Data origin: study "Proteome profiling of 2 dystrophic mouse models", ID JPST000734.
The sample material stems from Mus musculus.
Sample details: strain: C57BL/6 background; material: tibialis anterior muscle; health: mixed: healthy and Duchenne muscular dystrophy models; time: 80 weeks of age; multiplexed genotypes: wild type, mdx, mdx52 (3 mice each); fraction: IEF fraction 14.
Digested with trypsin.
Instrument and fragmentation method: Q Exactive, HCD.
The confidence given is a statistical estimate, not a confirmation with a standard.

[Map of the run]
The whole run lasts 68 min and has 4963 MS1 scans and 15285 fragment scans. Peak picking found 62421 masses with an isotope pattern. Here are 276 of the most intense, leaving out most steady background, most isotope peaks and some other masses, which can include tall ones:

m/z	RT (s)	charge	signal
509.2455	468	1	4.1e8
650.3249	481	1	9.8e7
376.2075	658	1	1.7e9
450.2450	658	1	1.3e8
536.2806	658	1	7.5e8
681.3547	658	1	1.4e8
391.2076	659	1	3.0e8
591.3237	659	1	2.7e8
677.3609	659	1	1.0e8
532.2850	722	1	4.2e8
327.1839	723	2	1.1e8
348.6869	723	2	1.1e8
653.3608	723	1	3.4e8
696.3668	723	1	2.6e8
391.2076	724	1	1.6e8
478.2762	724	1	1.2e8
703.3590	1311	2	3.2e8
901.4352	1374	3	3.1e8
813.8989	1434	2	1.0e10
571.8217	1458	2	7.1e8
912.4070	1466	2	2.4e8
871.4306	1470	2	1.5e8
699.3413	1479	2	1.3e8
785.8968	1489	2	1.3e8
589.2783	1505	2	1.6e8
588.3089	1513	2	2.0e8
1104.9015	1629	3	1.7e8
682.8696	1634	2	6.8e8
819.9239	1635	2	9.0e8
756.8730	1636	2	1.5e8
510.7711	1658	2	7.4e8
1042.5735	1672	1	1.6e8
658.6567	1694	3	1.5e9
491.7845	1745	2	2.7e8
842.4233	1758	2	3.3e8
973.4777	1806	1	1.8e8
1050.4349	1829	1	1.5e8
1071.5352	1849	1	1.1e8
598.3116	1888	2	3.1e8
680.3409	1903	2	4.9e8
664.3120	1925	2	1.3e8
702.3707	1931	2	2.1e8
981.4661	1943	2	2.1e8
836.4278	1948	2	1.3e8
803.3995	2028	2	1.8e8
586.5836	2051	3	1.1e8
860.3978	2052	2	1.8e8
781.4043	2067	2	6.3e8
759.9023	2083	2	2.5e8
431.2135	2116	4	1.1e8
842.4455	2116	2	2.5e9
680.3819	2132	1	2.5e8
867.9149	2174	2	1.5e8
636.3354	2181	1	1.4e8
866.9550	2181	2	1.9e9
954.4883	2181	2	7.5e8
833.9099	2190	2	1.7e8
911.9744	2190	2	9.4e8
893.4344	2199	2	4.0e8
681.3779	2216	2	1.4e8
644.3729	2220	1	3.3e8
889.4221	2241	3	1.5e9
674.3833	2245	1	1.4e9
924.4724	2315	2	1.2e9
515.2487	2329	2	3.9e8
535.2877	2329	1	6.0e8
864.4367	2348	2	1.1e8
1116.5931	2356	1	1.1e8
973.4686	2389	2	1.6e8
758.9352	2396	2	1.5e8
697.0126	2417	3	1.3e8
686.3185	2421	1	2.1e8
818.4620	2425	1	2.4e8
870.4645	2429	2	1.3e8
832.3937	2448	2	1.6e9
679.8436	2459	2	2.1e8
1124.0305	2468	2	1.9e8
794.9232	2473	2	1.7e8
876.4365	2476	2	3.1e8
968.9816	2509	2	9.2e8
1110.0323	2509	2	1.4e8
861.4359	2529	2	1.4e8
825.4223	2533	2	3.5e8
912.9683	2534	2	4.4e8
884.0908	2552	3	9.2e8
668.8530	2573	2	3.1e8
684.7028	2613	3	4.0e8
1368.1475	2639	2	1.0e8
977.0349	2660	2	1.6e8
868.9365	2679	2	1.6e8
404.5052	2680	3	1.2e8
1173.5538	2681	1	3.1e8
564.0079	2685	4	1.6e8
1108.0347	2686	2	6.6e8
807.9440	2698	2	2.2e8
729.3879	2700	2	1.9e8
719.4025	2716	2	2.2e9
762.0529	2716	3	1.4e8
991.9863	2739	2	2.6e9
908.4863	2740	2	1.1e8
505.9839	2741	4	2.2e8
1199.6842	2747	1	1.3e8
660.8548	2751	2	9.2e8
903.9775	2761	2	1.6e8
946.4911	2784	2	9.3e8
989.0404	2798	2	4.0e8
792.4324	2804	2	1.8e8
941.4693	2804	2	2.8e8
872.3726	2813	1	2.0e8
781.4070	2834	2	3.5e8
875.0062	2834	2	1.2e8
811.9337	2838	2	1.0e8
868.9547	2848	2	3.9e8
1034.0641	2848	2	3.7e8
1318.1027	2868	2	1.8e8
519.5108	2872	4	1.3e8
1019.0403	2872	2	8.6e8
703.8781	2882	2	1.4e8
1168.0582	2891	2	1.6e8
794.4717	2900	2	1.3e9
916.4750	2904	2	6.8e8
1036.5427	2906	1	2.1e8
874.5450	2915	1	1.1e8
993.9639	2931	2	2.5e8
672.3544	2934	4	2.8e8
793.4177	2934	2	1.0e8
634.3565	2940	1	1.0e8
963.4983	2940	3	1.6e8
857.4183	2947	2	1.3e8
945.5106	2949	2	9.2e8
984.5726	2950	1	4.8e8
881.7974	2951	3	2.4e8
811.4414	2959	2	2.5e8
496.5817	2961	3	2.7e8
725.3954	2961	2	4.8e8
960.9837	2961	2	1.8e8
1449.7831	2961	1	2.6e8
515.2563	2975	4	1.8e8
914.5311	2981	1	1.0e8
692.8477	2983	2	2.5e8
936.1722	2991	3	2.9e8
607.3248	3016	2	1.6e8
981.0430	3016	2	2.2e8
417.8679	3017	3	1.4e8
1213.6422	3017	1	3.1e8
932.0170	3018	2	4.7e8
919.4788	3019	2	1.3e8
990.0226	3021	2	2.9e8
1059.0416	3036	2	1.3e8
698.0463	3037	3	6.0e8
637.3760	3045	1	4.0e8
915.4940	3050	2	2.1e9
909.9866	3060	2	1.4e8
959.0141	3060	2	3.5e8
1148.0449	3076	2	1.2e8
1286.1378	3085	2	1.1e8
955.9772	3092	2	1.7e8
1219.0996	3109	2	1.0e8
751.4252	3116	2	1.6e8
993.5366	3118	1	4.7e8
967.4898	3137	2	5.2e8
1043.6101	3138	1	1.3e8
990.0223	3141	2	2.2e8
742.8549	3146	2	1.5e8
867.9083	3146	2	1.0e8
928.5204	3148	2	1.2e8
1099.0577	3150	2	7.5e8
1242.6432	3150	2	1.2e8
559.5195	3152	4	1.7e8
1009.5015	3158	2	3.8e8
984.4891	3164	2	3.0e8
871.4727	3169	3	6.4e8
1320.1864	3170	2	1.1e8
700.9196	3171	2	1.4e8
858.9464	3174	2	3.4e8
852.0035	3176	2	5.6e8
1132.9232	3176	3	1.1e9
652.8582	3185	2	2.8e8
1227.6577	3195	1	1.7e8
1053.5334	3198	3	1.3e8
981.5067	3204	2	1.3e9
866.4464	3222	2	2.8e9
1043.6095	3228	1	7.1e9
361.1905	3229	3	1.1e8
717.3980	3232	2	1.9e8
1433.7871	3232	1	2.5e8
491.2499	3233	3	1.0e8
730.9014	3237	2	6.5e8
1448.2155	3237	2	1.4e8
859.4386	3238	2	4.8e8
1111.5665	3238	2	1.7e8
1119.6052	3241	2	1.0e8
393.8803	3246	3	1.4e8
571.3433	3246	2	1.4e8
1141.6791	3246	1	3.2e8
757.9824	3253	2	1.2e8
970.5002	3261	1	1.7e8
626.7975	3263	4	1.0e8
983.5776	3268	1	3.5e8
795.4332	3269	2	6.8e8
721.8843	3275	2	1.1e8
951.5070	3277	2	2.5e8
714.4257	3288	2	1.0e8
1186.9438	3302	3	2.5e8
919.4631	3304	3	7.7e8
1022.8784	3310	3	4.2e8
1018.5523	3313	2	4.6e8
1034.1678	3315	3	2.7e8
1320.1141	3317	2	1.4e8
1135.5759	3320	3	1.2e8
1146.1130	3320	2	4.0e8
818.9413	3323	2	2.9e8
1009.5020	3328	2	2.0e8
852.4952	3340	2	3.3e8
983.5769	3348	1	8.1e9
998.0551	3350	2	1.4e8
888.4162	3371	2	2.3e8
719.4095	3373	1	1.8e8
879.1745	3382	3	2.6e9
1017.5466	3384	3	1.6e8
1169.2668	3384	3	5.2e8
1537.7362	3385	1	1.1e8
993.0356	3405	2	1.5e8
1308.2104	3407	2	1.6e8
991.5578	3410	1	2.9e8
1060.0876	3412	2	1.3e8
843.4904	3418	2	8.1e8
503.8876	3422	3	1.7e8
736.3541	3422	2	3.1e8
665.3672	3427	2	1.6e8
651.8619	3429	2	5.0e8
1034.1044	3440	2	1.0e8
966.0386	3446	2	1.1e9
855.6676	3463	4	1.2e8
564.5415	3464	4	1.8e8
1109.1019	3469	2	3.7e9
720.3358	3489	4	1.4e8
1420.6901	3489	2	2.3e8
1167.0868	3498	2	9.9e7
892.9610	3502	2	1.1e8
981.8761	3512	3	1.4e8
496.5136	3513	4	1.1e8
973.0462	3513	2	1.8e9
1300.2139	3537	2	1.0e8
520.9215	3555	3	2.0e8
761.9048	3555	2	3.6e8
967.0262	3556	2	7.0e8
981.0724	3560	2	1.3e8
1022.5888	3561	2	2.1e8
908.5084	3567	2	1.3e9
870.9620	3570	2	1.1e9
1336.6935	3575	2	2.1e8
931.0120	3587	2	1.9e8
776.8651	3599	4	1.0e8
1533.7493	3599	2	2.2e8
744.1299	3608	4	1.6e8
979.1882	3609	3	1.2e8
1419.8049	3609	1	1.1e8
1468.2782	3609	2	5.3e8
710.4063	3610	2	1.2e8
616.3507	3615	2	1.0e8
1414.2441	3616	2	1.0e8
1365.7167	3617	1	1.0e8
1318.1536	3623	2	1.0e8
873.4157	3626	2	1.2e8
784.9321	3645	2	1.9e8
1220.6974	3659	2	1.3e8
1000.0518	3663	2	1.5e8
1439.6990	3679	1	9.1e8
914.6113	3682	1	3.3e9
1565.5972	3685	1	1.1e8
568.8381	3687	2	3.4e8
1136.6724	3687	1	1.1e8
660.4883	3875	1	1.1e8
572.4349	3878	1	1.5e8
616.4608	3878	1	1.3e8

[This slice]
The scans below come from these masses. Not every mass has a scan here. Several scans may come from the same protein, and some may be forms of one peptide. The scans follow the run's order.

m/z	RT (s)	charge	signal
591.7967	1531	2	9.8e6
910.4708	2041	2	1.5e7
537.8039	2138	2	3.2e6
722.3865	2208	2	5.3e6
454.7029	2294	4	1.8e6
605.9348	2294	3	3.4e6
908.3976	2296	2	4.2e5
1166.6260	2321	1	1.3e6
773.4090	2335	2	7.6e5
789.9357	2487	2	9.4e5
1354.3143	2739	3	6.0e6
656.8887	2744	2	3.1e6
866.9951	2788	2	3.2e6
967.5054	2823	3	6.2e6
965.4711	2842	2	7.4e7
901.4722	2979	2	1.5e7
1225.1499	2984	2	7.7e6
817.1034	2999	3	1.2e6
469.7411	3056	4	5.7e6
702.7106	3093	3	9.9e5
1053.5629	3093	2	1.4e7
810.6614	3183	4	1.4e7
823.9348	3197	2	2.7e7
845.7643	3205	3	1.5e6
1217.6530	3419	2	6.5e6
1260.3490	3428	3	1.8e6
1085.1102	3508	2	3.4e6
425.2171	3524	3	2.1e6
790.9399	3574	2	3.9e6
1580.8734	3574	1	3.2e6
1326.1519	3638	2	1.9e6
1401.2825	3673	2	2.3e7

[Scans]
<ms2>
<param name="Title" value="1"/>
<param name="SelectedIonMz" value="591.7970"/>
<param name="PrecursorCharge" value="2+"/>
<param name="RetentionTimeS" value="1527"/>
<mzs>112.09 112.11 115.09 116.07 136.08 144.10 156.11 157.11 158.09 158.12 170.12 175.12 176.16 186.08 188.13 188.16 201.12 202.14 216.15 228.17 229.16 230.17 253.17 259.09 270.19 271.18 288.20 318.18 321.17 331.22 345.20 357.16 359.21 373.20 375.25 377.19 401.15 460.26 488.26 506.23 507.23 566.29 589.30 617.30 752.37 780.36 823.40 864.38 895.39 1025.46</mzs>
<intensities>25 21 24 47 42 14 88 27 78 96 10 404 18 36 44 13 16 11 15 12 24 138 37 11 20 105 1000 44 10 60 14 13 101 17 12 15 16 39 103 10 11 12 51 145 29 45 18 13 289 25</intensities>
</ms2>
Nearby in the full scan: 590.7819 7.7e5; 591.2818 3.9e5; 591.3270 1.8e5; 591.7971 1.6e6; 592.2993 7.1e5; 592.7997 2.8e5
Best match: (+229.16)-EEEYDIR - secure, 99%
Source protein: Tripartite motif-containing protein 16 (Trim16, Q99PP9)
Identified fragments:
immonium R-NH3 112.09
immonium Y 136.08
y1-H2O 157.11
y1-NH3 158.09
y1 175.12
intact tag 230.17
int EE 259.09
y2-H2O 270.19
y2-NH3 271.18
y2 288.20
a1 331.22
b1 359.21
a2 460.26
b2 488.26
y4 566.29
a3 589.30
b3 617.30
a4 752.37
b4 780.36
b5 895.39

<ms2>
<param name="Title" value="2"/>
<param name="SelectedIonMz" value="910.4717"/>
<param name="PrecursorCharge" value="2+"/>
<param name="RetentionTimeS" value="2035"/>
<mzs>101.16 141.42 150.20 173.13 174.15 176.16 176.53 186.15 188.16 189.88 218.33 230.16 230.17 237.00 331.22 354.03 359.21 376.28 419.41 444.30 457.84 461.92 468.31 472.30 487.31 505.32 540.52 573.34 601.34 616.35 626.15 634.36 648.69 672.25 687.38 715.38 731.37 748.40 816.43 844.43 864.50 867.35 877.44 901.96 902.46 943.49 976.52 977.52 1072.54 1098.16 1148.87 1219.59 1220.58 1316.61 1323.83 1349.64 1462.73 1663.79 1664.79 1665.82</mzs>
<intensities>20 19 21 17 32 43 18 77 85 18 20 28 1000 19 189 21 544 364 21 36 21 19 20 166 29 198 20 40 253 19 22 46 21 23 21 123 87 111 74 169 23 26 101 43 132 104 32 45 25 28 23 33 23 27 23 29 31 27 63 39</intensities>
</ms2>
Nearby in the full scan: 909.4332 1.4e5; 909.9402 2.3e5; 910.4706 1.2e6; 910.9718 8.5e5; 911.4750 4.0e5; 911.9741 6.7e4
Best match: (+229.16)-ELENEVENEQ(+0.98)K(+229.16) - secure, 99%
Source protein: Myosin-4 (Myh4, Q5SX39)
Identified fragments:
intact tag 230.17
a1 331.22
b1 359.21
y1 376.28
a2 444.30
b2 472.30
y2-H2O 487.31
y2 505.32
a3 573.34
b3 601.34
y3-H2O 616.35
y3 634.36
a4 687.38
b4 715.38
y10++ 731.37
y4 748.40
a5 816.43
b5 844.43
y5 877.44
precursor-NH3++ 901.96
b6 943.49
y6 976.52
b7 1072.54
y8 1219.59

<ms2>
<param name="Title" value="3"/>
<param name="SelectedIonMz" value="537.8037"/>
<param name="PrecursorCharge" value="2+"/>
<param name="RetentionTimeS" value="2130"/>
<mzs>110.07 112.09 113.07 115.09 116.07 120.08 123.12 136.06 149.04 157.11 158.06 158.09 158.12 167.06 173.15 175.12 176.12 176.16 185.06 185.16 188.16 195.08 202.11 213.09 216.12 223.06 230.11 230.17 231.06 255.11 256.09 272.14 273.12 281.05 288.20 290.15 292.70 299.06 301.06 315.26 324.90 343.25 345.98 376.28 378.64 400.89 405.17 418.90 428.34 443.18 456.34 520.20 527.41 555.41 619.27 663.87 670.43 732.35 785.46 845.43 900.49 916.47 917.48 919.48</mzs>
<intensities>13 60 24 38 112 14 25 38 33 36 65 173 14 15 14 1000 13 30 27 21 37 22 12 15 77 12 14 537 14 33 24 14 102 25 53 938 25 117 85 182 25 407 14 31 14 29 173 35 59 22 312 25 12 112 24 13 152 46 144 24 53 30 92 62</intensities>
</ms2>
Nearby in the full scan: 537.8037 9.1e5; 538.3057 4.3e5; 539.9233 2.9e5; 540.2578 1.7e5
Best match: (+229.16)-LLVDDDR - secure, 99%
Source protein: Lysosomal alpha-mannosidase (Man2b1, O09159)
Identified fragments:
immonium R-NH3 112.09
y1-H2O 157.11
y1-NH3 158.09
y1 175.12
intact tag 230.17
int DD 231.06
y2-H2O 272.14
y2-NH3 273.12
y2 290.15
a1 315.26
b1 343.25
y3 405.17
a2 428.34
b2 456.34
y4 520.20
a3 527.41
b3 555.41
y5 619.27
b4 670.43
y6 732.35
b5 785.46
b6 900.49

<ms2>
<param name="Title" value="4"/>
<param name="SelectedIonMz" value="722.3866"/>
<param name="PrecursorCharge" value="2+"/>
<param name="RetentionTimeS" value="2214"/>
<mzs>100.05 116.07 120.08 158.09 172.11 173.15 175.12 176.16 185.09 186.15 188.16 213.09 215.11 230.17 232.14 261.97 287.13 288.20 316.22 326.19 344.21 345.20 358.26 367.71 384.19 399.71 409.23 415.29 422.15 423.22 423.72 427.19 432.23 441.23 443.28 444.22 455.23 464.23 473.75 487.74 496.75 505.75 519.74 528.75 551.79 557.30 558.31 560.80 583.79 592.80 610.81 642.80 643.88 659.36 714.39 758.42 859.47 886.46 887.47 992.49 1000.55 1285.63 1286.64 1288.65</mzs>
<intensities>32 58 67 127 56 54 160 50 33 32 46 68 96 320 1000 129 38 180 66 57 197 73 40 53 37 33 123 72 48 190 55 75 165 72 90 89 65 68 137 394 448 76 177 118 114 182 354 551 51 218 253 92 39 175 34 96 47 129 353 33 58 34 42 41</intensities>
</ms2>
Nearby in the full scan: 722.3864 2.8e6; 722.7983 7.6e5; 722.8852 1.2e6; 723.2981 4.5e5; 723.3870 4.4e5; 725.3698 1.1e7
Best match: (+229.16)-NVDTVEIPDGR - secure, 99%
Source protein: Immunity-related GTPase family Q protein (Irgq, Q8VIM9)
Identified fragments:
y1-NH3 158.09
y1 175.12
y2-NH3 215.11
intact tag 230.17
y2 232.14
a1 316.22
b1 344.21
a2 415.29
y4-NH3 427.19
b2 443.28
y4 444.22
y5 557.30
b3 558.31
b4 659.36
b5 758.42
a6 859.47
y8 886.46
b6 887.47
b7 1000.55

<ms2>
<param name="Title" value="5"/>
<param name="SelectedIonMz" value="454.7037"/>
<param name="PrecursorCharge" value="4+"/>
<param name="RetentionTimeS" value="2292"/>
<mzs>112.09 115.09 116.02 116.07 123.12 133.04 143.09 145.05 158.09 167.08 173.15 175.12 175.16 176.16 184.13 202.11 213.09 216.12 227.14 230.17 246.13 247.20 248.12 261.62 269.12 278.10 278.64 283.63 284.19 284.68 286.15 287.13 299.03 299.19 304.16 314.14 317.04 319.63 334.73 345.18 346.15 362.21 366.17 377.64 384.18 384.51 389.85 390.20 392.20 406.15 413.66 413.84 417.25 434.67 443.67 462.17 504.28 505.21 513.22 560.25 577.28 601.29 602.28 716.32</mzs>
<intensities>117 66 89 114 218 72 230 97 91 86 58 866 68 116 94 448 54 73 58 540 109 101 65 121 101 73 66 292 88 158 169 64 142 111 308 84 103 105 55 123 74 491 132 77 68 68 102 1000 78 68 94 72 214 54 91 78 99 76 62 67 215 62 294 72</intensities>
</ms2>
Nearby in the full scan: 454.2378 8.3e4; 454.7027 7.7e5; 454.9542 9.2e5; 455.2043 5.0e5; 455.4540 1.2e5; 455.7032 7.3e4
Best match: (+229.16)-C(+57.02)PDNTLGVDC(+57.02)IER plus a calcium ion in place of two protons (+37.947 Da), site not determined - probable, 90%
Source protein: Nidogen-1 (Nid1, P10493)
Identified fragments:
immonium R-NH3 112.09
immonium C(cam) 133.04
y1-NH3 158.09
y1 175.12
int PD 213.09
intact tag 230.17
y2-H2O 286.15
y2-NH3 287.13
y2 304.16
a1 362.21
b1 390.20
y3 417.25
y7-H2O++ 434.67
y7++ 443.67
y4-NH3 560.25
y4 577.28
b3 602.28
b4 716.32

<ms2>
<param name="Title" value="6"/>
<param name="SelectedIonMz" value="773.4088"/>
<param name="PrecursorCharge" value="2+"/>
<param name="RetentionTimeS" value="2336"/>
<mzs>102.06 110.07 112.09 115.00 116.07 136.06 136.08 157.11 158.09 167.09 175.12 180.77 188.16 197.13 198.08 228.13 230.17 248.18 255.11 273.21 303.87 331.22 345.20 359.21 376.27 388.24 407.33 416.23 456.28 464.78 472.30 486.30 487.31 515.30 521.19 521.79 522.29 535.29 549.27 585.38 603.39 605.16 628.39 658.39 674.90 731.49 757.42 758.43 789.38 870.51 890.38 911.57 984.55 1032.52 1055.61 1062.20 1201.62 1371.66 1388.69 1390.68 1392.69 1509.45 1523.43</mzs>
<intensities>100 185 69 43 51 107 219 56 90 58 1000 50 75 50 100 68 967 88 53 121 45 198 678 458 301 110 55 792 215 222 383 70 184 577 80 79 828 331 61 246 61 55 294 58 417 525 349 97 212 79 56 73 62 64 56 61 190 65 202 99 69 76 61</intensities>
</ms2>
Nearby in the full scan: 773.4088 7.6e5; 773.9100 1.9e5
Best match: (+229.16)-DAVLELNASNDR - secure, 99%
Source protein: Replication factor C subunit 2 (Rfc2, Q9WUK4)
Identified fragments:
immonium E 102.06
immonium R-NH3 112.09
y1-H2O 157.11
y1-NH3 158.09
y1 175.12
intact tag 230.17
b1 345.20
a2 388.24
b2 416.23
a3 487.31
b3 515.30
b4 628.39
y7 789.38
b6 870.51
b7 984.55
y11 1201.62

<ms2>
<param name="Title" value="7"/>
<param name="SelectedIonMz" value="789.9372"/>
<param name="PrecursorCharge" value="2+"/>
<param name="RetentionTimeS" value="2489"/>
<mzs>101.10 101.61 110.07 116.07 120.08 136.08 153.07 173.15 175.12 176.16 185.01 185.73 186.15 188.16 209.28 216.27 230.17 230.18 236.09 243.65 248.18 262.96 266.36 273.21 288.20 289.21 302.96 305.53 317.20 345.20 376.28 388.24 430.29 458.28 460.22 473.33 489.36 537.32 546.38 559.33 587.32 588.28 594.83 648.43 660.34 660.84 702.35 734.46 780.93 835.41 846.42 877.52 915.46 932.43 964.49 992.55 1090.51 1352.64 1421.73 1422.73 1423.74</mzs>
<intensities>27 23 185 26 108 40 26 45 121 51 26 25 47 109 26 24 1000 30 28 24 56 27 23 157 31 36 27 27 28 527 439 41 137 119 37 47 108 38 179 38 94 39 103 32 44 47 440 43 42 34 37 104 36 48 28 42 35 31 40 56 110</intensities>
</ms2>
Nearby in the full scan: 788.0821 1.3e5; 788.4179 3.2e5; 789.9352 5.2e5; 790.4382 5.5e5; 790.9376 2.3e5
Best match: (+229.16)-DIEDE(+14.02)STGLK(+229.16) - probable, 90%
Source protein: Leukocyte elastase inhibitor A (Serpinb1a, Q9D154) (or a close relative)
Identified fragments:
intact tag 230.17
a1 317.20
b1 345.20
y1 376.28
a2 430.29
b2 458.28
y2 489.36
y3 546.38
a3 559.33
b3 587.32
b4 702.35
y5 734.46
precursor-H2O++ 780.93
y6 877.52
y7 992.55
b8 1090.51

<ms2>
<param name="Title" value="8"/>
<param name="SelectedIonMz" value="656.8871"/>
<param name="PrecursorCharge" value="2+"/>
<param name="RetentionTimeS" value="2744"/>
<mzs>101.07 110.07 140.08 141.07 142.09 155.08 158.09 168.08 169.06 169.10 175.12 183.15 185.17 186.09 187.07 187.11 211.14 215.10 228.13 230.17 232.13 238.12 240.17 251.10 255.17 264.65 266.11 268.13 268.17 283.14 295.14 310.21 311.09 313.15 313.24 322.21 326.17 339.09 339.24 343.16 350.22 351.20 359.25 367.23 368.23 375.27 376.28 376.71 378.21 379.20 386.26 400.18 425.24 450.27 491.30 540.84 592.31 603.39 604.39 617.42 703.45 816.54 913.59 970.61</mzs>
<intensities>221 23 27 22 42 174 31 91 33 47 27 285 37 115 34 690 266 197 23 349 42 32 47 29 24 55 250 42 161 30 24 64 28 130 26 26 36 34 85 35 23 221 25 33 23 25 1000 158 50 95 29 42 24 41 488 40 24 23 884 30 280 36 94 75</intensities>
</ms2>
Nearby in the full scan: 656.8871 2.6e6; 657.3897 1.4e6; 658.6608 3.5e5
Best match: DVQGPLVLDK(+229.16) - secure, 99%
Source protein: Complex I intermediate-associated protein 30, mitochondrial (Ndufaf1, Q9CWX2)
Identified fragments:
immonium Q 101.07
int GP 155.08
int QG-CO 158.09
int PL-CO 183.15
int QG 186.09
a2 187.11
int PL 211.14
b2 215.10
int VQ 228.13
intact tag 230.17
int GPL 268.17
int QGP 283.14
int PLV 310.21
b3 343.16
y1-NH3 359.25
int GPLV 367.23
y1 376.28
b4 400.18
y2 491.30
y8-H2O++ 540.84
b6-H2O 592.31
y3 604.39
y4 703.45
y5 816.54
y6 913.59
y7 970.61

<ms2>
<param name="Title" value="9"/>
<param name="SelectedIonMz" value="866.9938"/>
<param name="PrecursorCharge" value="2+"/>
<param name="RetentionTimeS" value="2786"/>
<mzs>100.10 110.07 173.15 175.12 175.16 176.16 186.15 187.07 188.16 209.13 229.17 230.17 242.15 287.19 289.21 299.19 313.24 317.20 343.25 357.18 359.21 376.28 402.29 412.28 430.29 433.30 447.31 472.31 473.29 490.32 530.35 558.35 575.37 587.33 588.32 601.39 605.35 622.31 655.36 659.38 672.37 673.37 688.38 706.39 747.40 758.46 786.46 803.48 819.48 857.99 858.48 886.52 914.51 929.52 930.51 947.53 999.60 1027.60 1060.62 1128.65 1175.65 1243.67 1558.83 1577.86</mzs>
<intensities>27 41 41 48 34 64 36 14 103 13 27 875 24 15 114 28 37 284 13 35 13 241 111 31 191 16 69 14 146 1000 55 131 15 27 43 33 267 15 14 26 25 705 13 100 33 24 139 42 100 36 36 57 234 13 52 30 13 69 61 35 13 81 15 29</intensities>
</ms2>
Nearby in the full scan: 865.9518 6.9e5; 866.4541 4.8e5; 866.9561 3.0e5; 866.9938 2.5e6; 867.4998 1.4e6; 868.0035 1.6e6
Best match: (+229.16)-SLQDLQLTN(+0.98)NK(+229.16) - secure, 99%
Source protein: Lumican (Lum, P51885)
Identified fragments:
intact tag 230.17
int LQ 242.15
a1 289.21
b1 317.20
int LQD 357.18
y1 376.28
a2 402.29
b2-H2O 412.28
b2 430.29
y2-H2O 472.31
y2-NH3 473.29
y2 490.32
a3 530.35
b3 558.35
y3 605.35
b4-H2O 655.36
b4 673.37
y4-H2O 688.38
y4 706.39
a5 758.46
b5 786.46
y5 819.48
precursor-H2O++ 857.99
precursor-NH3++ 858.48
a6 886.52
b6 914.51
y6-H2O 929.52
y6-NH3 930.51
y6 947.53
a7 999.60
b7 1027.60
y7 1060.62
b8 1128.65
y8 1175.65
b9 1243.67

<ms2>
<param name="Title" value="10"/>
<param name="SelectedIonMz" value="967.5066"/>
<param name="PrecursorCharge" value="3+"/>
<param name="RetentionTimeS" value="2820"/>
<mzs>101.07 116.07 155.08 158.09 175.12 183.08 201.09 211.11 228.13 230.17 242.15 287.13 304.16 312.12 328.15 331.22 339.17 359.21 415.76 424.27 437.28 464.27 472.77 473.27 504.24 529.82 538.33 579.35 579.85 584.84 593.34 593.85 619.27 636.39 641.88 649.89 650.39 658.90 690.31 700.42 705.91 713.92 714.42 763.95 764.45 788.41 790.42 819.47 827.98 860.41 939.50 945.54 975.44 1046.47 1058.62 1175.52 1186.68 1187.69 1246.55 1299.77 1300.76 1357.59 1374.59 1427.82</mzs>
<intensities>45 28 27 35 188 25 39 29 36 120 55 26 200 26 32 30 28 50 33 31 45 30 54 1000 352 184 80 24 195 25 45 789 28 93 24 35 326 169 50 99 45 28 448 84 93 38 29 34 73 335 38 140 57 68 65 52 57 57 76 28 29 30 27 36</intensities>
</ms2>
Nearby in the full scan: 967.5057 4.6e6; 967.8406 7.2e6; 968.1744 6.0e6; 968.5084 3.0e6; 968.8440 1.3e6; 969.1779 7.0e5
Best match: (+229.16)-EK(+229.16)NDLQLQVQAEADGLADAEER - secure, 99%
Source protein: Myosin-4 (Myh4, Q5SX39)
Identified fragments:
immonium Q 101.07
y1-NH3 158.09
y1 175.12
int AE-H2O 183.08
int AE 201.09
int QV 228.13
intact tag 230.17
int LQ 242.15
y2-NH3 287.13
y2 304.16
a1 331.22
b1 359.21
b3++ 415.76
b4-H2O++ 464.27
b4++ 473.27
y4 504.24
b5++ 529.82
b6-H2O++ 584.84
b6++ 593.85
y5 619.27
b7-NH3++ 641.88
b7++ 650.39
y6 690.31
int K(+229.16)NDL 700.42
b8-NH3++ 705.91
b8++ 714.42
b9++ 763.95
b9++ M+1 764.45
b10-NH3++ 819.47
b10++ 827.98
y8 860.41
b4 945.54
y9 975.44
y10 1046.47
b5 1058.62
y11 1175.52
b6 1186.68
b6 M+1 1187.69
y12 1246.55
b7 1299.77
b7 M+1 1300.76
y13-NH3 1357.59
b8 1427.82

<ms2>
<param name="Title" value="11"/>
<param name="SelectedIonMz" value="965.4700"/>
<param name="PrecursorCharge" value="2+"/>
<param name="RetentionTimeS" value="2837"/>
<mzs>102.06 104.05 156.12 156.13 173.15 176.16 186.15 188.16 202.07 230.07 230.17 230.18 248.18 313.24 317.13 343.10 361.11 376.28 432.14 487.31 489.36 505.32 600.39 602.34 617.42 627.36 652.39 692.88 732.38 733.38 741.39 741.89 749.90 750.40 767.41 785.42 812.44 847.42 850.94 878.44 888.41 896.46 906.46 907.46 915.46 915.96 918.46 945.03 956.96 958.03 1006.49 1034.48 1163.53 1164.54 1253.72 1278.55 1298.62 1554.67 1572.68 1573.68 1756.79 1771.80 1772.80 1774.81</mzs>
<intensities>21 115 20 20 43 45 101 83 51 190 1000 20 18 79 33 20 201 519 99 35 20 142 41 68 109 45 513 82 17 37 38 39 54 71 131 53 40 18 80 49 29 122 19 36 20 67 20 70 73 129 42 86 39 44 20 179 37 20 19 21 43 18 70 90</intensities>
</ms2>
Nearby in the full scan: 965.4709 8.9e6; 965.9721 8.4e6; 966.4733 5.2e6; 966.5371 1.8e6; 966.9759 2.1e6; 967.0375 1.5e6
Best match: (+229.16)-EMANMK(+100.02)EDFEK(+229.16) - probable, 85%; else anything else - outside chance, 15%
Source protein: Myosin-4 (Myh4, Q5SX39)
Identified fragments:
immonium E 102.06
immonium M 104.05
intact tag 230.17
int MAN 317.13
y1 376.28
y2-H2O 487.31
y2 505.32
y3 652.39
y4 767.41
y5-H2O 878.44
y5 896.46
precursor-NH3++ 956.96
a6 1006.49
b6 1034.48
b7 1163.53
b7 M+1 1164.54
b8 1278.55
b10 1554.67

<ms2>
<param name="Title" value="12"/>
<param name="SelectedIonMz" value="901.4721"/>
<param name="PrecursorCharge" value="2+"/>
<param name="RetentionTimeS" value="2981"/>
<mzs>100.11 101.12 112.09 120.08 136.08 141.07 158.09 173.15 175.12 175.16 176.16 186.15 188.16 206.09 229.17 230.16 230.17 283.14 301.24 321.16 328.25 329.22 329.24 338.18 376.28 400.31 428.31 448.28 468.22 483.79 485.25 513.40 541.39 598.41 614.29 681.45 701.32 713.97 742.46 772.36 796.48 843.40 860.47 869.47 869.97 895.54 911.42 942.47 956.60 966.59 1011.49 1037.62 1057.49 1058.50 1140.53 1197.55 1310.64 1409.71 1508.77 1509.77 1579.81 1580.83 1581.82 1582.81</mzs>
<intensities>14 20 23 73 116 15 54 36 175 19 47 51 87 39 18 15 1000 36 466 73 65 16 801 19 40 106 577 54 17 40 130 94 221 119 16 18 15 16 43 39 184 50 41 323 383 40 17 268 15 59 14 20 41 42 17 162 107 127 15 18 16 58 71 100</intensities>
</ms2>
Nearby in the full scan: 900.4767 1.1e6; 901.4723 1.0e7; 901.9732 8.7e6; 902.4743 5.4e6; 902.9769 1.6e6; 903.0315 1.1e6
Best match: (+229.16)-VVIGM(+15.99)DVAASEFYR - secure, 99%
Source protein: Beta-enolase (Eno3, P21550) (or a close relative)
Identified fragments:
immonium R-NH3 112.09
immonium F 120.08
immonium Y 136.08
y1-NH3 158.09
y1 175.12
intact tag 230.17
a1 301.24
y2-NH3 321.16
b1 329.24
y2 338.18
a2 400.31
b2 428.31
y3-NH3 468.22
y3 485.25
a3 513.40
b3 541.39
b4 598.41
y4 614.29
b5-CH4SO 681.45
y5 701.32
y6 772.36
b6-CH4SO 796.48
y7 843.40
b6 860.47
precursor-CH4SO++ 869.47
precursor-CH4SO++ M+1 869.97
b7-CH4SO 895.54
y8 942.47
b8-CH4SO 966.59
b9-CH4SO 1037.62
y9 1057.49
y9 M+1 1058.50
y10-CH4SO 1140.53
y11-CH4SO 1197.55
y12-CH4SO 1310.64
y13-CH4SO 1409.71

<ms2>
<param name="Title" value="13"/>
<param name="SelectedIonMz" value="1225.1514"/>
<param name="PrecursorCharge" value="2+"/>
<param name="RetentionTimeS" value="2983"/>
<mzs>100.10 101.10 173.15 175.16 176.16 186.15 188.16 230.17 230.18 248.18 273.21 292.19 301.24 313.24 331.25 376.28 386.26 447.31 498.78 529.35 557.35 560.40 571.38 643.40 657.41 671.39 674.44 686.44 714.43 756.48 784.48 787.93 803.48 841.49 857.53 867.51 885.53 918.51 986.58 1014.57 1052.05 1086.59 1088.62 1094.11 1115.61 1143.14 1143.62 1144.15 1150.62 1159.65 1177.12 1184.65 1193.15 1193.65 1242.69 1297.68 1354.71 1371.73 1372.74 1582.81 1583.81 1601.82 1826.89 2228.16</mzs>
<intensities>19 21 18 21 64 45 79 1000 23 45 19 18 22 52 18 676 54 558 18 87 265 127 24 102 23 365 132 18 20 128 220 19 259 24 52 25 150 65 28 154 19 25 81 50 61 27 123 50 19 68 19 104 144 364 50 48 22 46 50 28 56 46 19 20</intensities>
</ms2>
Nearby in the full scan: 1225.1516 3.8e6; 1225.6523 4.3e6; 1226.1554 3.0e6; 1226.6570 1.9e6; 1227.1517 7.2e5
Best match: (+229.16)-VK(+100.02)NLTEEM(+15.99)AGLDENIAK(+229.16) - probable, 90%
Source protein: Myosin-4 (Myh4, Q5SX39) (or a close relative)
Identified fragments:
intact tag 230.17
a1 301.24
y1 376.28
y2 447.31
a2 529.35
b2 557.35
y3 560.40
a3 643.40
y4-NH3 657.41
b3 671.39
y4 674.44
a4 756.48
b4 784.48
y5 803.48
a5 857.53
b5-H2O 867.51
b5 885.53
y6 918.51
a6 986.58
b6 1014.57
y8 1088.62
a7 1115.61
b7 1143.62
y9 1159.65
precursor-CH4SO++ 1193.15
precursor-CH4SO++ M+1 1193.65
y10-CH4SO 1242.69
b9-CH4SO 1297.68
b10-CH4SO 1354.71
y11-CH4SO 1371.73
y11-CH4SO M+1 1372.74
y13-CH4SO 1601.82

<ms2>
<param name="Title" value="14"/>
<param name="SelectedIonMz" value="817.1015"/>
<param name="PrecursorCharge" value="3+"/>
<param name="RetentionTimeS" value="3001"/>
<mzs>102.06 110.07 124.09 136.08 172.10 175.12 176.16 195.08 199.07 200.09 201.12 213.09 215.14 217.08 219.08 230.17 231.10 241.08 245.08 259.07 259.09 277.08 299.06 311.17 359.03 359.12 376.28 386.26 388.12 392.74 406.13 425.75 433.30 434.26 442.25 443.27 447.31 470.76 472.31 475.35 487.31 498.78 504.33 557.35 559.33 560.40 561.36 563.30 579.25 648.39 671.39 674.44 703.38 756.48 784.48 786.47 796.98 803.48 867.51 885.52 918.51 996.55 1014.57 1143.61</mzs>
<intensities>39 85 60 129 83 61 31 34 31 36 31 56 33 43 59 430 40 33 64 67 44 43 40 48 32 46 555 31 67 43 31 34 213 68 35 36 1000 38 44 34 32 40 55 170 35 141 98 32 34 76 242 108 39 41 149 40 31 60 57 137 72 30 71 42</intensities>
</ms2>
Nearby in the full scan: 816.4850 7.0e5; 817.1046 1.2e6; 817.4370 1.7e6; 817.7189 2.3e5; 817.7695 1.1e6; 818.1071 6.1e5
Same neutral mass as scan 13, in a different charge state and at about the same time. Shared peaks include that scan's b6, b7, y1, y2, y3, y4, y5 and y6.
Best match: (+229.16)-VK(+100.02)NLTEEM(+15.99)AGLDENIAK(+229.16) - probable, 90%
Source protein: Myosin-4 (Myh4, Q5SX39) (or a close relative)
Identified fragments:
immonium E 102.06
int TE-H2O 213.09
int LT 215.14
int DE-CO 217.08
int M(+15.99)A 219.08
intact tag 230.17
int TE 231.10
int EE-H2O 241.08
int DE 245.08
int EM(+15.99)-H2O 259.07
int EE 259.09
int EM(+15.99) 277.08
int DEN 359.12
y1 376.28
int EEM(+15.99)-H2O 388.12
b4++ 392.74
int EEM(+15.99) 406.13
b5-H2O++ 434.26
b5++ 443.27
y2 447.31
b6-H2O++ 498.78
b2 557.35
y3 560.40
b7-H2O++ 563.30
b3 671.39
y4 674.44
a4 756.48
b4 784.48
y5 803.48
b5-H2O 867.51
b5 885.52
y6 918.51
b6-H2O 996.55
b6 1014.57
b7 1143.61

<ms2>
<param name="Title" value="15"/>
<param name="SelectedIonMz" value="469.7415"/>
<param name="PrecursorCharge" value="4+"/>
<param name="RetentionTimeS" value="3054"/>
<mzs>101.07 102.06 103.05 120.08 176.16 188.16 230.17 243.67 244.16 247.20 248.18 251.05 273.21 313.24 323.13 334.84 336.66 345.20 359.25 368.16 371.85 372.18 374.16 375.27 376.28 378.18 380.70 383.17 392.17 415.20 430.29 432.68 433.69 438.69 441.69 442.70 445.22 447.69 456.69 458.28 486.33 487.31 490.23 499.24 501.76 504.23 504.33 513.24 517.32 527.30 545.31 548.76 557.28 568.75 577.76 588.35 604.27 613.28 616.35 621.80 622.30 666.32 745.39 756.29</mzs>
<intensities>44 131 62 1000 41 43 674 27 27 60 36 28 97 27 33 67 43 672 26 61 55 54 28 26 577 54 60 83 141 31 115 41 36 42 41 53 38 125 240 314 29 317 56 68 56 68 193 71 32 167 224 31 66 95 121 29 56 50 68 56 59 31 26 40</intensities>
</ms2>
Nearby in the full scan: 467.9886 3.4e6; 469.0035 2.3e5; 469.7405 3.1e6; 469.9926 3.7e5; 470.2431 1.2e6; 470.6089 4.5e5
Best match: no peptide assigned

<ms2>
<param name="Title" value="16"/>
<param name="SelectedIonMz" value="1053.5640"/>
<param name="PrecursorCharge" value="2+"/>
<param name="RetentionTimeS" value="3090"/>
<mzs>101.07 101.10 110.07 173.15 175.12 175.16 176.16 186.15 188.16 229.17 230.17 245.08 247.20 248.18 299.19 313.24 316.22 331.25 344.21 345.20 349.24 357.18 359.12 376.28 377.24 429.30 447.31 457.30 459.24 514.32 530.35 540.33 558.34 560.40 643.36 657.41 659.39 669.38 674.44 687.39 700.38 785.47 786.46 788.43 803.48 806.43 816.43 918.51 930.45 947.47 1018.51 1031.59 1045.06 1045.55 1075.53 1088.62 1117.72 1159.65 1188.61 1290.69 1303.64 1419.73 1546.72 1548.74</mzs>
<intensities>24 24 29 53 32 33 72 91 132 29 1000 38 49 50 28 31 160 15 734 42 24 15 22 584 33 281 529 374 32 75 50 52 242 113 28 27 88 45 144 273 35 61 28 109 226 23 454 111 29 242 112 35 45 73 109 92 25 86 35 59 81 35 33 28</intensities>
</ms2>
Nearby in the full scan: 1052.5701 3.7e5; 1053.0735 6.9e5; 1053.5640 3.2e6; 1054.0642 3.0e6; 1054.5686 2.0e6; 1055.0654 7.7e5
Relative to scan 14, this peptide measures about 343.17 Da lighter. Shared peaks include scan 14's y1, y2, y3, y4, y5 and y6.
Best match: (+229.16)-NLTEEMAGLDENIAK(+229.16) - secure, 99%
Source protein: Myosin-4 (Myh4, Q5SX39) (or a close relative)
Identified fragments:
intact tag 230.17
int DE 245.08
a1 316.22
b1 344.21
int ENI 357.18
int DEN 359.12
y1 376.28
a2 429.30
y2 447.31
b2 457.30
a3 530.35
b3-H2O 540.33
b3 558.34
y3 560.40
y4-NH3 657.41
a4 659.39
b4-H2O 669.38
y4 674.44
b4 687.39
y5-H2O 785.47
y5-NH3 786.46
a5 788.43
y5 803.48
b5 816.43
y6 918.51
b6-NH3 930.45
b6 947.47
b7 1018.51
y7 1031.59
precursor-NH3++ 1045.06
precursor-NH3++ M+1 1045.55
b8 1075.53
y8 1088.62
y9 1159.65
b9 1188.61
y10 1290.69
b10 1303.64
y11 1419.73
b12 1546.72

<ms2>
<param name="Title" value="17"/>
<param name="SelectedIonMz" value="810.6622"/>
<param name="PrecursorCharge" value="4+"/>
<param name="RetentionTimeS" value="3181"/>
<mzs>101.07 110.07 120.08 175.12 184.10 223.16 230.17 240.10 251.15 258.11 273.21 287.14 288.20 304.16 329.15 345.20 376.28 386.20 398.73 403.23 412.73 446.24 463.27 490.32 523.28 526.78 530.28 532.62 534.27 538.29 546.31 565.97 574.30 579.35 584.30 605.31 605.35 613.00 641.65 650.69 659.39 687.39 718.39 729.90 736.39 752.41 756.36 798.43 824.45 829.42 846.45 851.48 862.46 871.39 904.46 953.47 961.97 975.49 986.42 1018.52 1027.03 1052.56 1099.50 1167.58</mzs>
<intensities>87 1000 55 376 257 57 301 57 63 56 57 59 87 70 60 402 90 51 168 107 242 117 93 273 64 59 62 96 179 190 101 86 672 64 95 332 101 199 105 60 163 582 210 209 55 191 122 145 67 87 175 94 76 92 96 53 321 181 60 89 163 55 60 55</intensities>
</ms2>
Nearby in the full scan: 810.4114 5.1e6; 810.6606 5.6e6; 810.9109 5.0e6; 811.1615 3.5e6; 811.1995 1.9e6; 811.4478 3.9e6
Best match: (+229.16)-DTQLHLDDALRGQDDLK(+100.02)EQLAMVER selected as M+1 - probable, 90%
Source protein: Myosin-4 (Myh4, Q5SX39)
Identified fragments:
immonium Q 101.07
immonium H 110.07
y1 175.12
int LH-CO 223.16
intact tag 230.17
int EQ-H2O 240.10
int LH 251.15
int EQ 258.11
y2-NH3 287.14
y2 304.16
b1 345.20
y3-NH3 386.20
y3 403.23
b5++ 412.73
b2 446.24
b7++ 526.78
y4 534.27
a3 546.31
b3 574.30
b8++ 584.30
y5 605.31
b15+++ 641.65
a4 659.39
b4 687.39
y6 718.39
b5 824.45
y7-NH3 829.42
y7 846.45
b14++ 904.46
b15-NH3++ 953.47
b15++ 961.97
y8 975.49
b16++ 1018.52
b7 1052.56
b8 1167.58

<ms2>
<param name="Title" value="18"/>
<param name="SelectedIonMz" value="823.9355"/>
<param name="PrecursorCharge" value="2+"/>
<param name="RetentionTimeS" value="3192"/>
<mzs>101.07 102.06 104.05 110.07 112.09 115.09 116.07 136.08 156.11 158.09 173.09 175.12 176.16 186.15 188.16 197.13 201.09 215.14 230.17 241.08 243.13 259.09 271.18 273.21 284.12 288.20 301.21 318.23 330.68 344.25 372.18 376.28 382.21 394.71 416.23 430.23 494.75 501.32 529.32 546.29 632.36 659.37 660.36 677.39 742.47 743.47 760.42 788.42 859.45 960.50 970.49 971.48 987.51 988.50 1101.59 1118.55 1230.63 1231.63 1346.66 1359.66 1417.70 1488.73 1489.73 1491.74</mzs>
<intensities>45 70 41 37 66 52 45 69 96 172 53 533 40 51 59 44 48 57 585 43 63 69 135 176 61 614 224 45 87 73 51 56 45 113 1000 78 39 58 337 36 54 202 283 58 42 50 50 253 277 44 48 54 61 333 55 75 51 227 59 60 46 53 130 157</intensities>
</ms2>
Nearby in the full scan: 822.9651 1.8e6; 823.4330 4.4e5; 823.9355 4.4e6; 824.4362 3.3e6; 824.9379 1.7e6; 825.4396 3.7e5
Best match: (+229.16)-AN(+0.98)LMQAEIEELR - secure, 99%
Source protein: Myosin-4 (Myh4, Q5SX39)
Identified fragments:
immonium Q 101.07
immonium E 102.06
immonium M 104.05
immonium R-NH3 112.09
y1-NH3 158.09
int AE-CO 173.09
y1 175.12
int AE 201.09
int EI-CO 215.14
intact tag 230.17
int EE-H2O 241.08
int EI 243.13
int EE 259.09
y2-NH3 271.18
a1 273.21
y2 288.20
b1 301.21
int EIE 372.18
y6++ 394.71
b2 416.23
y7++ 430.23
a3 501.32
b3 529.32
y4 546.29
a4 632.36
y5 659.37
b4 660.36
a5 760.42
b5 788.42
b6 859.45
a7 960.50
b7-H2O 970.49
b7-NH3 971.48
y8 987.51
b7 988.50
b8 1101.59
y9 1118.55
b9 1230.63
y10 1231.63
y11 1346.66
b10 1359.66

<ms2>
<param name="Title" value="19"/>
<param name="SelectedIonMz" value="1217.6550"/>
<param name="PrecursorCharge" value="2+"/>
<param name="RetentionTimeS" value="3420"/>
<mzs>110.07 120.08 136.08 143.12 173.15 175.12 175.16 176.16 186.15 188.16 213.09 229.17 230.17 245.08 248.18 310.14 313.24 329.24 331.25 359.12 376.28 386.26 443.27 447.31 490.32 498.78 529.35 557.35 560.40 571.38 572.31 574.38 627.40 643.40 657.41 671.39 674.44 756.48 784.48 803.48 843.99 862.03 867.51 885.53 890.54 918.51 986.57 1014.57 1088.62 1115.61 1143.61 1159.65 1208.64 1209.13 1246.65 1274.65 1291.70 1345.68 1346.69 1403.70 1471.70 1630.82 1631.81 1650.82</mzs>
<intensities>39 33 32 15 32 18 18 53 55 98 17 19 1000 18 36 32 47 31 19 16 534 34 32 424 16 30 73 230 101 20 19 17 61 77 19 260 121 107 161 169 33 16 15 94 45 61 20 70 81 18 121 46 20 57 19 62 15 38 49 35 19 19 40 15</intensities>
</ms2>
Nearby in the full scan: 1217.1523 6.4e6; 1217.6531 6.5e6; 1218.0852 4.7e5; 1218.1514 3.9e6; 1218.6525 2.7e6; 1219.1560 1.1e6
Best match: (+229.16)-VK(+100.02)NLTEEMAGLDENIAK(+229.16) selected as M+1 - probable, 90%
Source protein: Myosin-4 (Myh4, Q5SX39) (or a close relative)
Identified fragments:
intact tag 230.17
int DE 245.08
b1 329.24
int DEN 359.12
y1 376.28
y2 447.31
a2 529.35
b2 557.35
y3 560.40
a3 643.40
y4-NH3 657.41
b3 671.39
y4 674.44
a4 756.48
b4 784.48
y5 803.48
b5-H2O 867.51
b5 885.53
y6 918.51
a6 986.57
b6 1014.57
y8 1088.62
a7 1115.61
b7 1143.61
y9 1159.65
precursor-NH3++ 1208.64
precursor-NH3++ M+1 1209.13
a8 1246.65
b8 1274.65
b9 1345.68
b9 M+1 1346.69
b12 1630.82
y13-H2O 1631.81

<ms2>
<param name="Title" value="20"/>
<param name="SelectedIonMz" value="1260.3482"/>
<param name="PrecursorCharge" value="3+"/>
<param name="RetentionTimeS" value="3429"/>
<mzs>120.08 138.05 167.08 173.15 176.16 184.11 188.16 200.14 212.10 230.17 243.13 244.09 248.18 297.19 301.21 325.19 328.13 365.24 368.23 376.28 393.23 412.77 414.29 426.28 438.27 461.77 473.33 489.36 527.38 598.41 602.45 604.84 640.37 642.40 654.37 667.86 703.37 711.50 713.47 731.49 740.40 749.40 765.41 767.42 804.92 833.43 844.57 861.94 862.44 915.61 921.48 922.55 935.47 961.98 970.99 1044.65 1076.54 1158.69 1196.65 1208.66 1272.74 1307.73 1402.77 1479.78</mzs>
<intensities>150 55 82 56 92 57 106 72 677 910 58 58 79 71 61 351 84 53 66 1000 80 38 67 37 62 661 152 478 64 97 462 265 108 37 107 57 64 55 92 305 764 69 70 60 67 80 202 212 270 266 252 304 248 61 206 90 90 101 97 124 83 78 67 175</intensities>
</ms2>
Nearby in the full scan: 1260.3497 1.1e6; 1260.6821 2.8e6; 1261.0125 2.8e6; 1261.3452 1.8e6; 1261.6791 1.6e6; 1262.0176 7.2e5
Best match: (+229.16)-YGK(+229.16)DATNVGDEGGFAPNILENNEALELLK(+229.16) - secure, 99%
Source protein: Beta-enolase (Eno3, P21550)
Identified fragments:
immonium F 120.08
int PN-CO 184.11
int PN 212.10
intact tag 230.17
int LE 243.13
int EN 244.09
int PNI 325.19
a1 365.24
y1 376.28
b1 393.23
int PNIL 438.27
b4++ 461.77
y2 489.36
y3 602.45
b7++ 604.84
b8++ 654.37
y4-H2O 713.47
y4 731.49
b10++ 740.40
b11++ 804.92
b12++ 833.43
y5 844.57
b13++ 861.94
b13++ M+1 862.44
y6 915.61
b4 922.55
b14++ 935.47
b15-H2O++ 961.98
b15++ 970.99
y7 1044.65
b17++ 1076.54
y8 1158.69
b7 1208.66
y9 1272.74
b8 1307.73
b10 1479.78

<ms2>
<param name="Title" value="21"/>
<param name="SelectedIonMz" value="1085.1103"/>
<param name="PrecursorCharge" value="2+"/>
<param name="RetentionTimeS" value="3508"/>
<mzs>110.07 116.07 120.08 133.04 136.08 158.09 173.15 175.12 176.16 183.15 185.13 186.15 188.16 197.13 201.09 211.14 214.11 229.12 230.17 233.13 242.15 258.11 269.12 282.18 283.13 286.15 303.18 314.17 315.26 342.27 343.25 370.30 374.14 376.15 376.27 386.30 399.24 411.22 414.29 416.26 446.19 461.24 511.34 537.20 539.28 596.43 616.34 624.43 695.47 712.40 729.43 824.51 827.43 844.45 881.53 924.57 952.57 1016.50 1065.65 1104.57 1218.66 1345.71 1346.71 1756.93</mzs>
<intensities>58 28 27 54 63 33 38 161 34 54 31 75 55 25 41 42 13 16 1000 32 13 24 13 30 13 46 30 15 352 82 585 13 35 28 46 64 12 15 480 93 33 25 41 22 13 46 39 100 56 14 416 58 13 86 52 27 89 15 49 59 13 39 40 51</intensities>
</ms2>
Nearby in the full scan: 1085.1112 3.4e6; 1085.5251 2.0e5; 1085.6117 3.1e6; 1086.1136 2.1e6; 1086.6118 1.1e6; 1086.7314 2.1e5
Best match: (+229.16)-IAPLAEGALPYN(+0.98)LAELQR - secure, 99%
Source protein: Electrogenic aspartate/glutamate antiporter SLC25A12, mitochondrial (Slc25a12, Q8BH59)
Identified fragments:
immonium Y 136.08
y1-NH3 158.09
y1 175.12
int PL-CO 183.15
int LA 185.13
int AE 201.09
int PL 211.14
int N(+0.98)L 229.12
intact tag 230.17
int LQ 242.15
int AEG 258.11
int APL 282.18
y2-NH3 286.15
y2 303.18
int LAE 314.17
a1 315.26
b1 343.25
int PYN(+0.98) 376.15
a2 386.30
y3-NH3 399.24
int PLAE 411.22
b2 414.29
y3 416.26
b3 511.34
int PLAEGA 539.28
a4 596.43
y5 616.34
b4 624.43
b5 695.47
y6-NH3 712.40
y6 729.43
b6 824.51
y7-NH3 827.43
y7 844.45
b7 881.53
a8 924.57
b8 952.57
b9 1065.65
y9 1104.57
y12 1345.71
y12 M+1 1346.71

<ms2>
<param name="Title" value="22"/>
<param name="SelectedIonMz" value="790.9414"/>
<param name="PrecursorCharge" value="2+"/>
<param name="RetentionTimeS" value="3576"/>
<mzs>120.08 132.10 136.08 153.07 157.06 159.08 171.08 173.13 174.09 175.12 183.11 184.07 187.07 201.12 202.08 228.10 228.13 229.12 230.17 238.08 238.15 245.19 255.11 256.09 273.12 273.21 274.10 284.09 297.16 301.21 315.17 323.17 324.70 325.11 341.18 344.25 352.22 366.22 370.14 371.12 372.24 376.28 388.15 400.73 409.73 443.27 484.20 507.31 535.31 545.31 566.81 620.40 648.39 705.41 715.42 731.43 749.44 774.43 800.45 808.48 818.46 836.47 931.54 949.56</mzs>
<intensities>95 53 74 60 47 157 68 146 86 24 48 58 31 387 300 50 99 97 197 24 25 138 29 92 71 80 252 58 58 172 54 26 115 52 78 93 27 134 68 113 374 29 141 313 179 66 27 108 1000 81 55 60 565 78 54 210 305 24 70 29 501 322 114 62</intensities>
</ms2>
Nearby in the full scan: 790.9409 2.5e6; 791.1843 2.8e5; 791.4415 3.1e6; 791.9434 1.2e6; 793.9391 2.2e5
Best match: (+229.16)-AAYLTSLNSADLL - secure, 99%
Source protein: Myosin-4 (Myh4, Q5SX39)
Identified fragments:
y1 132.10
immonium Y 136.08
int SA 159.08
int SL-CO 173.13
int NS-CO 174.09
int SL-H2O 183.11
int NS-H2O 184.07
int AD 187.07
int SL 201.12
int NS 202.08
int LN 228.13
int DL 229.12
intact tag 230.17
y2 245.19
int NSA-H2O 255.11
int SAD-H2O 256.09
int NSA 273.12
a1 273.21
int SAD 274.10
int SLN-H2O 297.16
b1 301.21
int SLN 315.17
a2 344.25
b2 372.24
int NSAD 388.15
a3 507.31
b3 535.31
a4 620.40
b4 648.39
b5-H2O 731.43
b5 749.44
a6 808.48
b6-H2O 818.46
b6 836.47
b7-H2O 931.54
b7 949.56

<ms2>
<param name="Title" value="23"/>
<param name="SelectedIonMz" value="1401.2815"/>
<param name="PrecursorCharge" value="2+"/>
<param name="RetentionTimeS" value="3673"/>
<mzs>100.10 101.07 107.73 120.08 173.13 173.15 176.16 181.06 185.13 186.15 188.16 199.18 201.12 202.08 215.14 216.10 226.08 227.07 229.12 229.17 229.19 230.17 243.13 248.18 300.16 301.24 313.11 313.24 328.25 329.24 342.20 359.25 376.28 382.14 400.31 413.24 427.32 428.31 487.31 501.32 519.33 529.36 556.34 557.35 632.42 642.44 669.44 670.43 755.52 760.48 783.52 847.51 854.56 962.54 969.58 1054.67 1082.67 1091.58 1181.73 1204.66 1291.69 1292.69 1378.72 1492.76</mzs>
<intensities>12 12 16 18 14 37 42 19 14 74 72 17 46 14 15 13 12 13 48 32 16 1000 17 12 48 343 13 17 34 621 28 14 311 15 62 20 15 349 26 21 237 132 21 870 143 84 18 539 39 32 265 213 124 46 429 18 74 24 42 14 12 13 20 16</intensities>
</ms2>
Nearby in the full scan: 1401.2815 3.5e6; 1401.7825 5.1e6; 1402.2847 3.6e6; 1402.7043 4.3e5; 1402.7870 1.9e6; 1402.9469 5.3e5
Best match: (+229.16)-VVELLADIVQNSSLEDSQIE(+14.02)K(+229.16) - probable, 90%
Source protein: Cytochrome b-c1 complex subunit 1, mitochondrial (Uqcrc1, Q9CZ13)
Identified fragments:
immonium Q 101.07
int SL-CO 173.13
int LA 185.13
int SL 201.12
int NS 202.08
int EL-CO 215.14
int SQ 216.10
int VE 229.12
intact tag 230.17
int EL 243.13
int LAD 300.16
a1 301.24
b1 329.24
int VEL 342.20
y1-NH3 359.25
y1 376.28
a2 400.31
int LLAD 413.24
b2 428.31
y2-H2O 501.32
y2 519.33
a3 529.36
b3 557.35
y3 632.42
a4 642.44
b4 670.43
a5 755.52
y4 760.48
b5 783.52
y5 847.51
b6 854.56
y6 962.54
b7 969.58
a8 1054.67
b8 1082.67
y7 1091.58
b9 1181.73
y8 1204.66
y9 1291.69
y9 M+1 1292.69
y10 1378.72
y11 1492.76

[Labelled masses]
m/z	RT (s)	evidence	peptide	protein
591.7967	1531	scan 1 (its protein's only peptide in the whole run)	(+229.16)-EEEYDIR	Trim16 (rests on one peptide)
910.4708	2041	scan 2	(+229.16)-ELENEVENEQ(+0.98)K(+229.16)	Myh4
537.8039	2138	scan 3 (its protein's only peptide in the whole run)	(+229.16)-LLVDDDR	Man2b1 (rests on one peptide)
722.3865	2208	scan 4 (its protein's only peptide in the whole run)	(+229.16)-NVDTVEIPDGR	Irgq (rests on one peptide)
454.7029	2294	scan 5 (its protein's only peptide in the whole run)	(+229.16)-C(+57.02)PDNTLGVDC(+57.02)IER with a calcium ion in place of two protons (+37.947 Da) (unlocalised)	Nid1 (rests on one peptide)
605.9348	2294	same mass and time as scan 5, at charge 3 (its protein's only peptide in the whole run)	(+229.16)-C(+57.02)PDNTLGVDC(+57.02)IER plus a calcium ion in place of two protons (+37.947 Da), site not determined	Nid1 (rests on one peptide)
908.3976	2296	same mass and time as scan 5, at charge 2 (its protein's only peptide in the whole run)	(+229.16)-C(+57.02)PDNTLGVDC(+57.02)IER + a calcium ion in place of two protons (+37.947 Da) (site open)	Nid1 (rests on one peptide)
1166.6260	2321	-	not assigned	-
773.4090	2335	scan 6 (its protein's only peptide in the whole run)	(+229.16)-DAVLELNASNDR	Rfc2 (rests on one peptide)
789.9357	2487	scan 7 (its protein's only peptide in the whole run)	(+229.16)-DIEDE(+14.02)STGLK(+229.16)	Serpinb1a (or a close relative) (rests on one peptide)
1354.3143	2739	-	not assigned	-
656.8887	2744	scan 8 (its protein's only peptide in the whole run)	DVQGPLVLDK(+229.16)	Ndufaf1 (rests on one peptide)
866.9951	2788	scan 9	(+229.16)-SLQDLQLTN(+0.98)NK(+229.16)	Lum
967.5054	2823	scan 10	(+229.16)-EK(+229.16)NDLQLQVQAEADGLADAEER	Myh4
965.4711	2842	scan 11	(+229.16)-EMANMK(+100.02)EDFEK(+229.16)	Myh4
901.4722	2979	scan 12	(+229.16)-VVIGM(+15.99)DVAASEFYR	Eno3 (or a close relative)
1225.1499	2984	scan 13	(+229.16)-VK(+100.02)NLTEEM(+15.99)AGLDENIAK(+229.16)	Myh4 (or a close relative)
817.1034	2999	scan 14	(+229.16)-VK(+100.02)NLTEEM(+15.99)AGLDENIAK(+229.16)	Myh4 (or a close relative)
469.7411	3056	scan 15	not assigned	-
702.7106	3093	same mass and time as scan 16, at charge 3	(+229.16)-NLTEEMAGLDENIAK(+229.16)	Myh4 (or a close relative)
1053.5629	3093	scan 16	(+229.16)-NLTEEMAGLDENIAK(+229.16)	Myh4 (or a close relative)
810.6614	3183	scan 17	(+229.16)-DTQLHLDDALRGQDDLK(+100.02)EQLAMVER selected as M+1	Myh4
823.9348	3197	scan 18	(+229.16)-AN(+0.98)LMQAEIEELR	Myh4
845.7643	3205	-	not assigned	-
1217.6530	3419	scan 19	(+229.16)-VK(+100.02)NLTEEMAGLDENIAK(+229.16) selected as M+1	Myh4 (or a close relative)
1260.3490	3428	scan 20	(+229.16)-YGK(+229.16)DATNVGDEGGFAPNILENNEALELLK(+229.16)	Eno3
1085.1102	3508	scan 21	(+229.16)-IAPLAEGALPYN(+0.98)LAELQR	Slc25a12
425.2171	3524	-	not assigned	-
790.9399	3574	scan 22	(+229.16)-AAYLTSLNSADLL	Myh4
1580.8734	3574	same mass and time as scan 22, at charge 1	(+229.16)-AAYLTSLNSADLL	Myh4
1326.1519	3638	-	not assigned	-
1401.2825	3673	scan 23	(+229.16)-VVELLADIVQNSSLEDSQIE(+14.02)K(+229.16)	Uqcrc1

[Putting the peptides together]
- Scans 2, 10, 11, 13, 14, 16, 17, 18, 19 and 22: 8 peptides of Myosin-4 (Myh4, Q5SX39). These scans cover residues 387-399, 852-862, 887-908, 979-995, 1656-1680, 1682-1693 and 1825-1835 of its 1939 residues. 2 of the peptides could also come from a close relative.
- Scans 12 and 20: 2 peptides of Beta-enolase (Eno3, P21550). These scans cover residues 200-228 and 240-253 of its 434 residues. 1 of the peptides could also come from a close relative.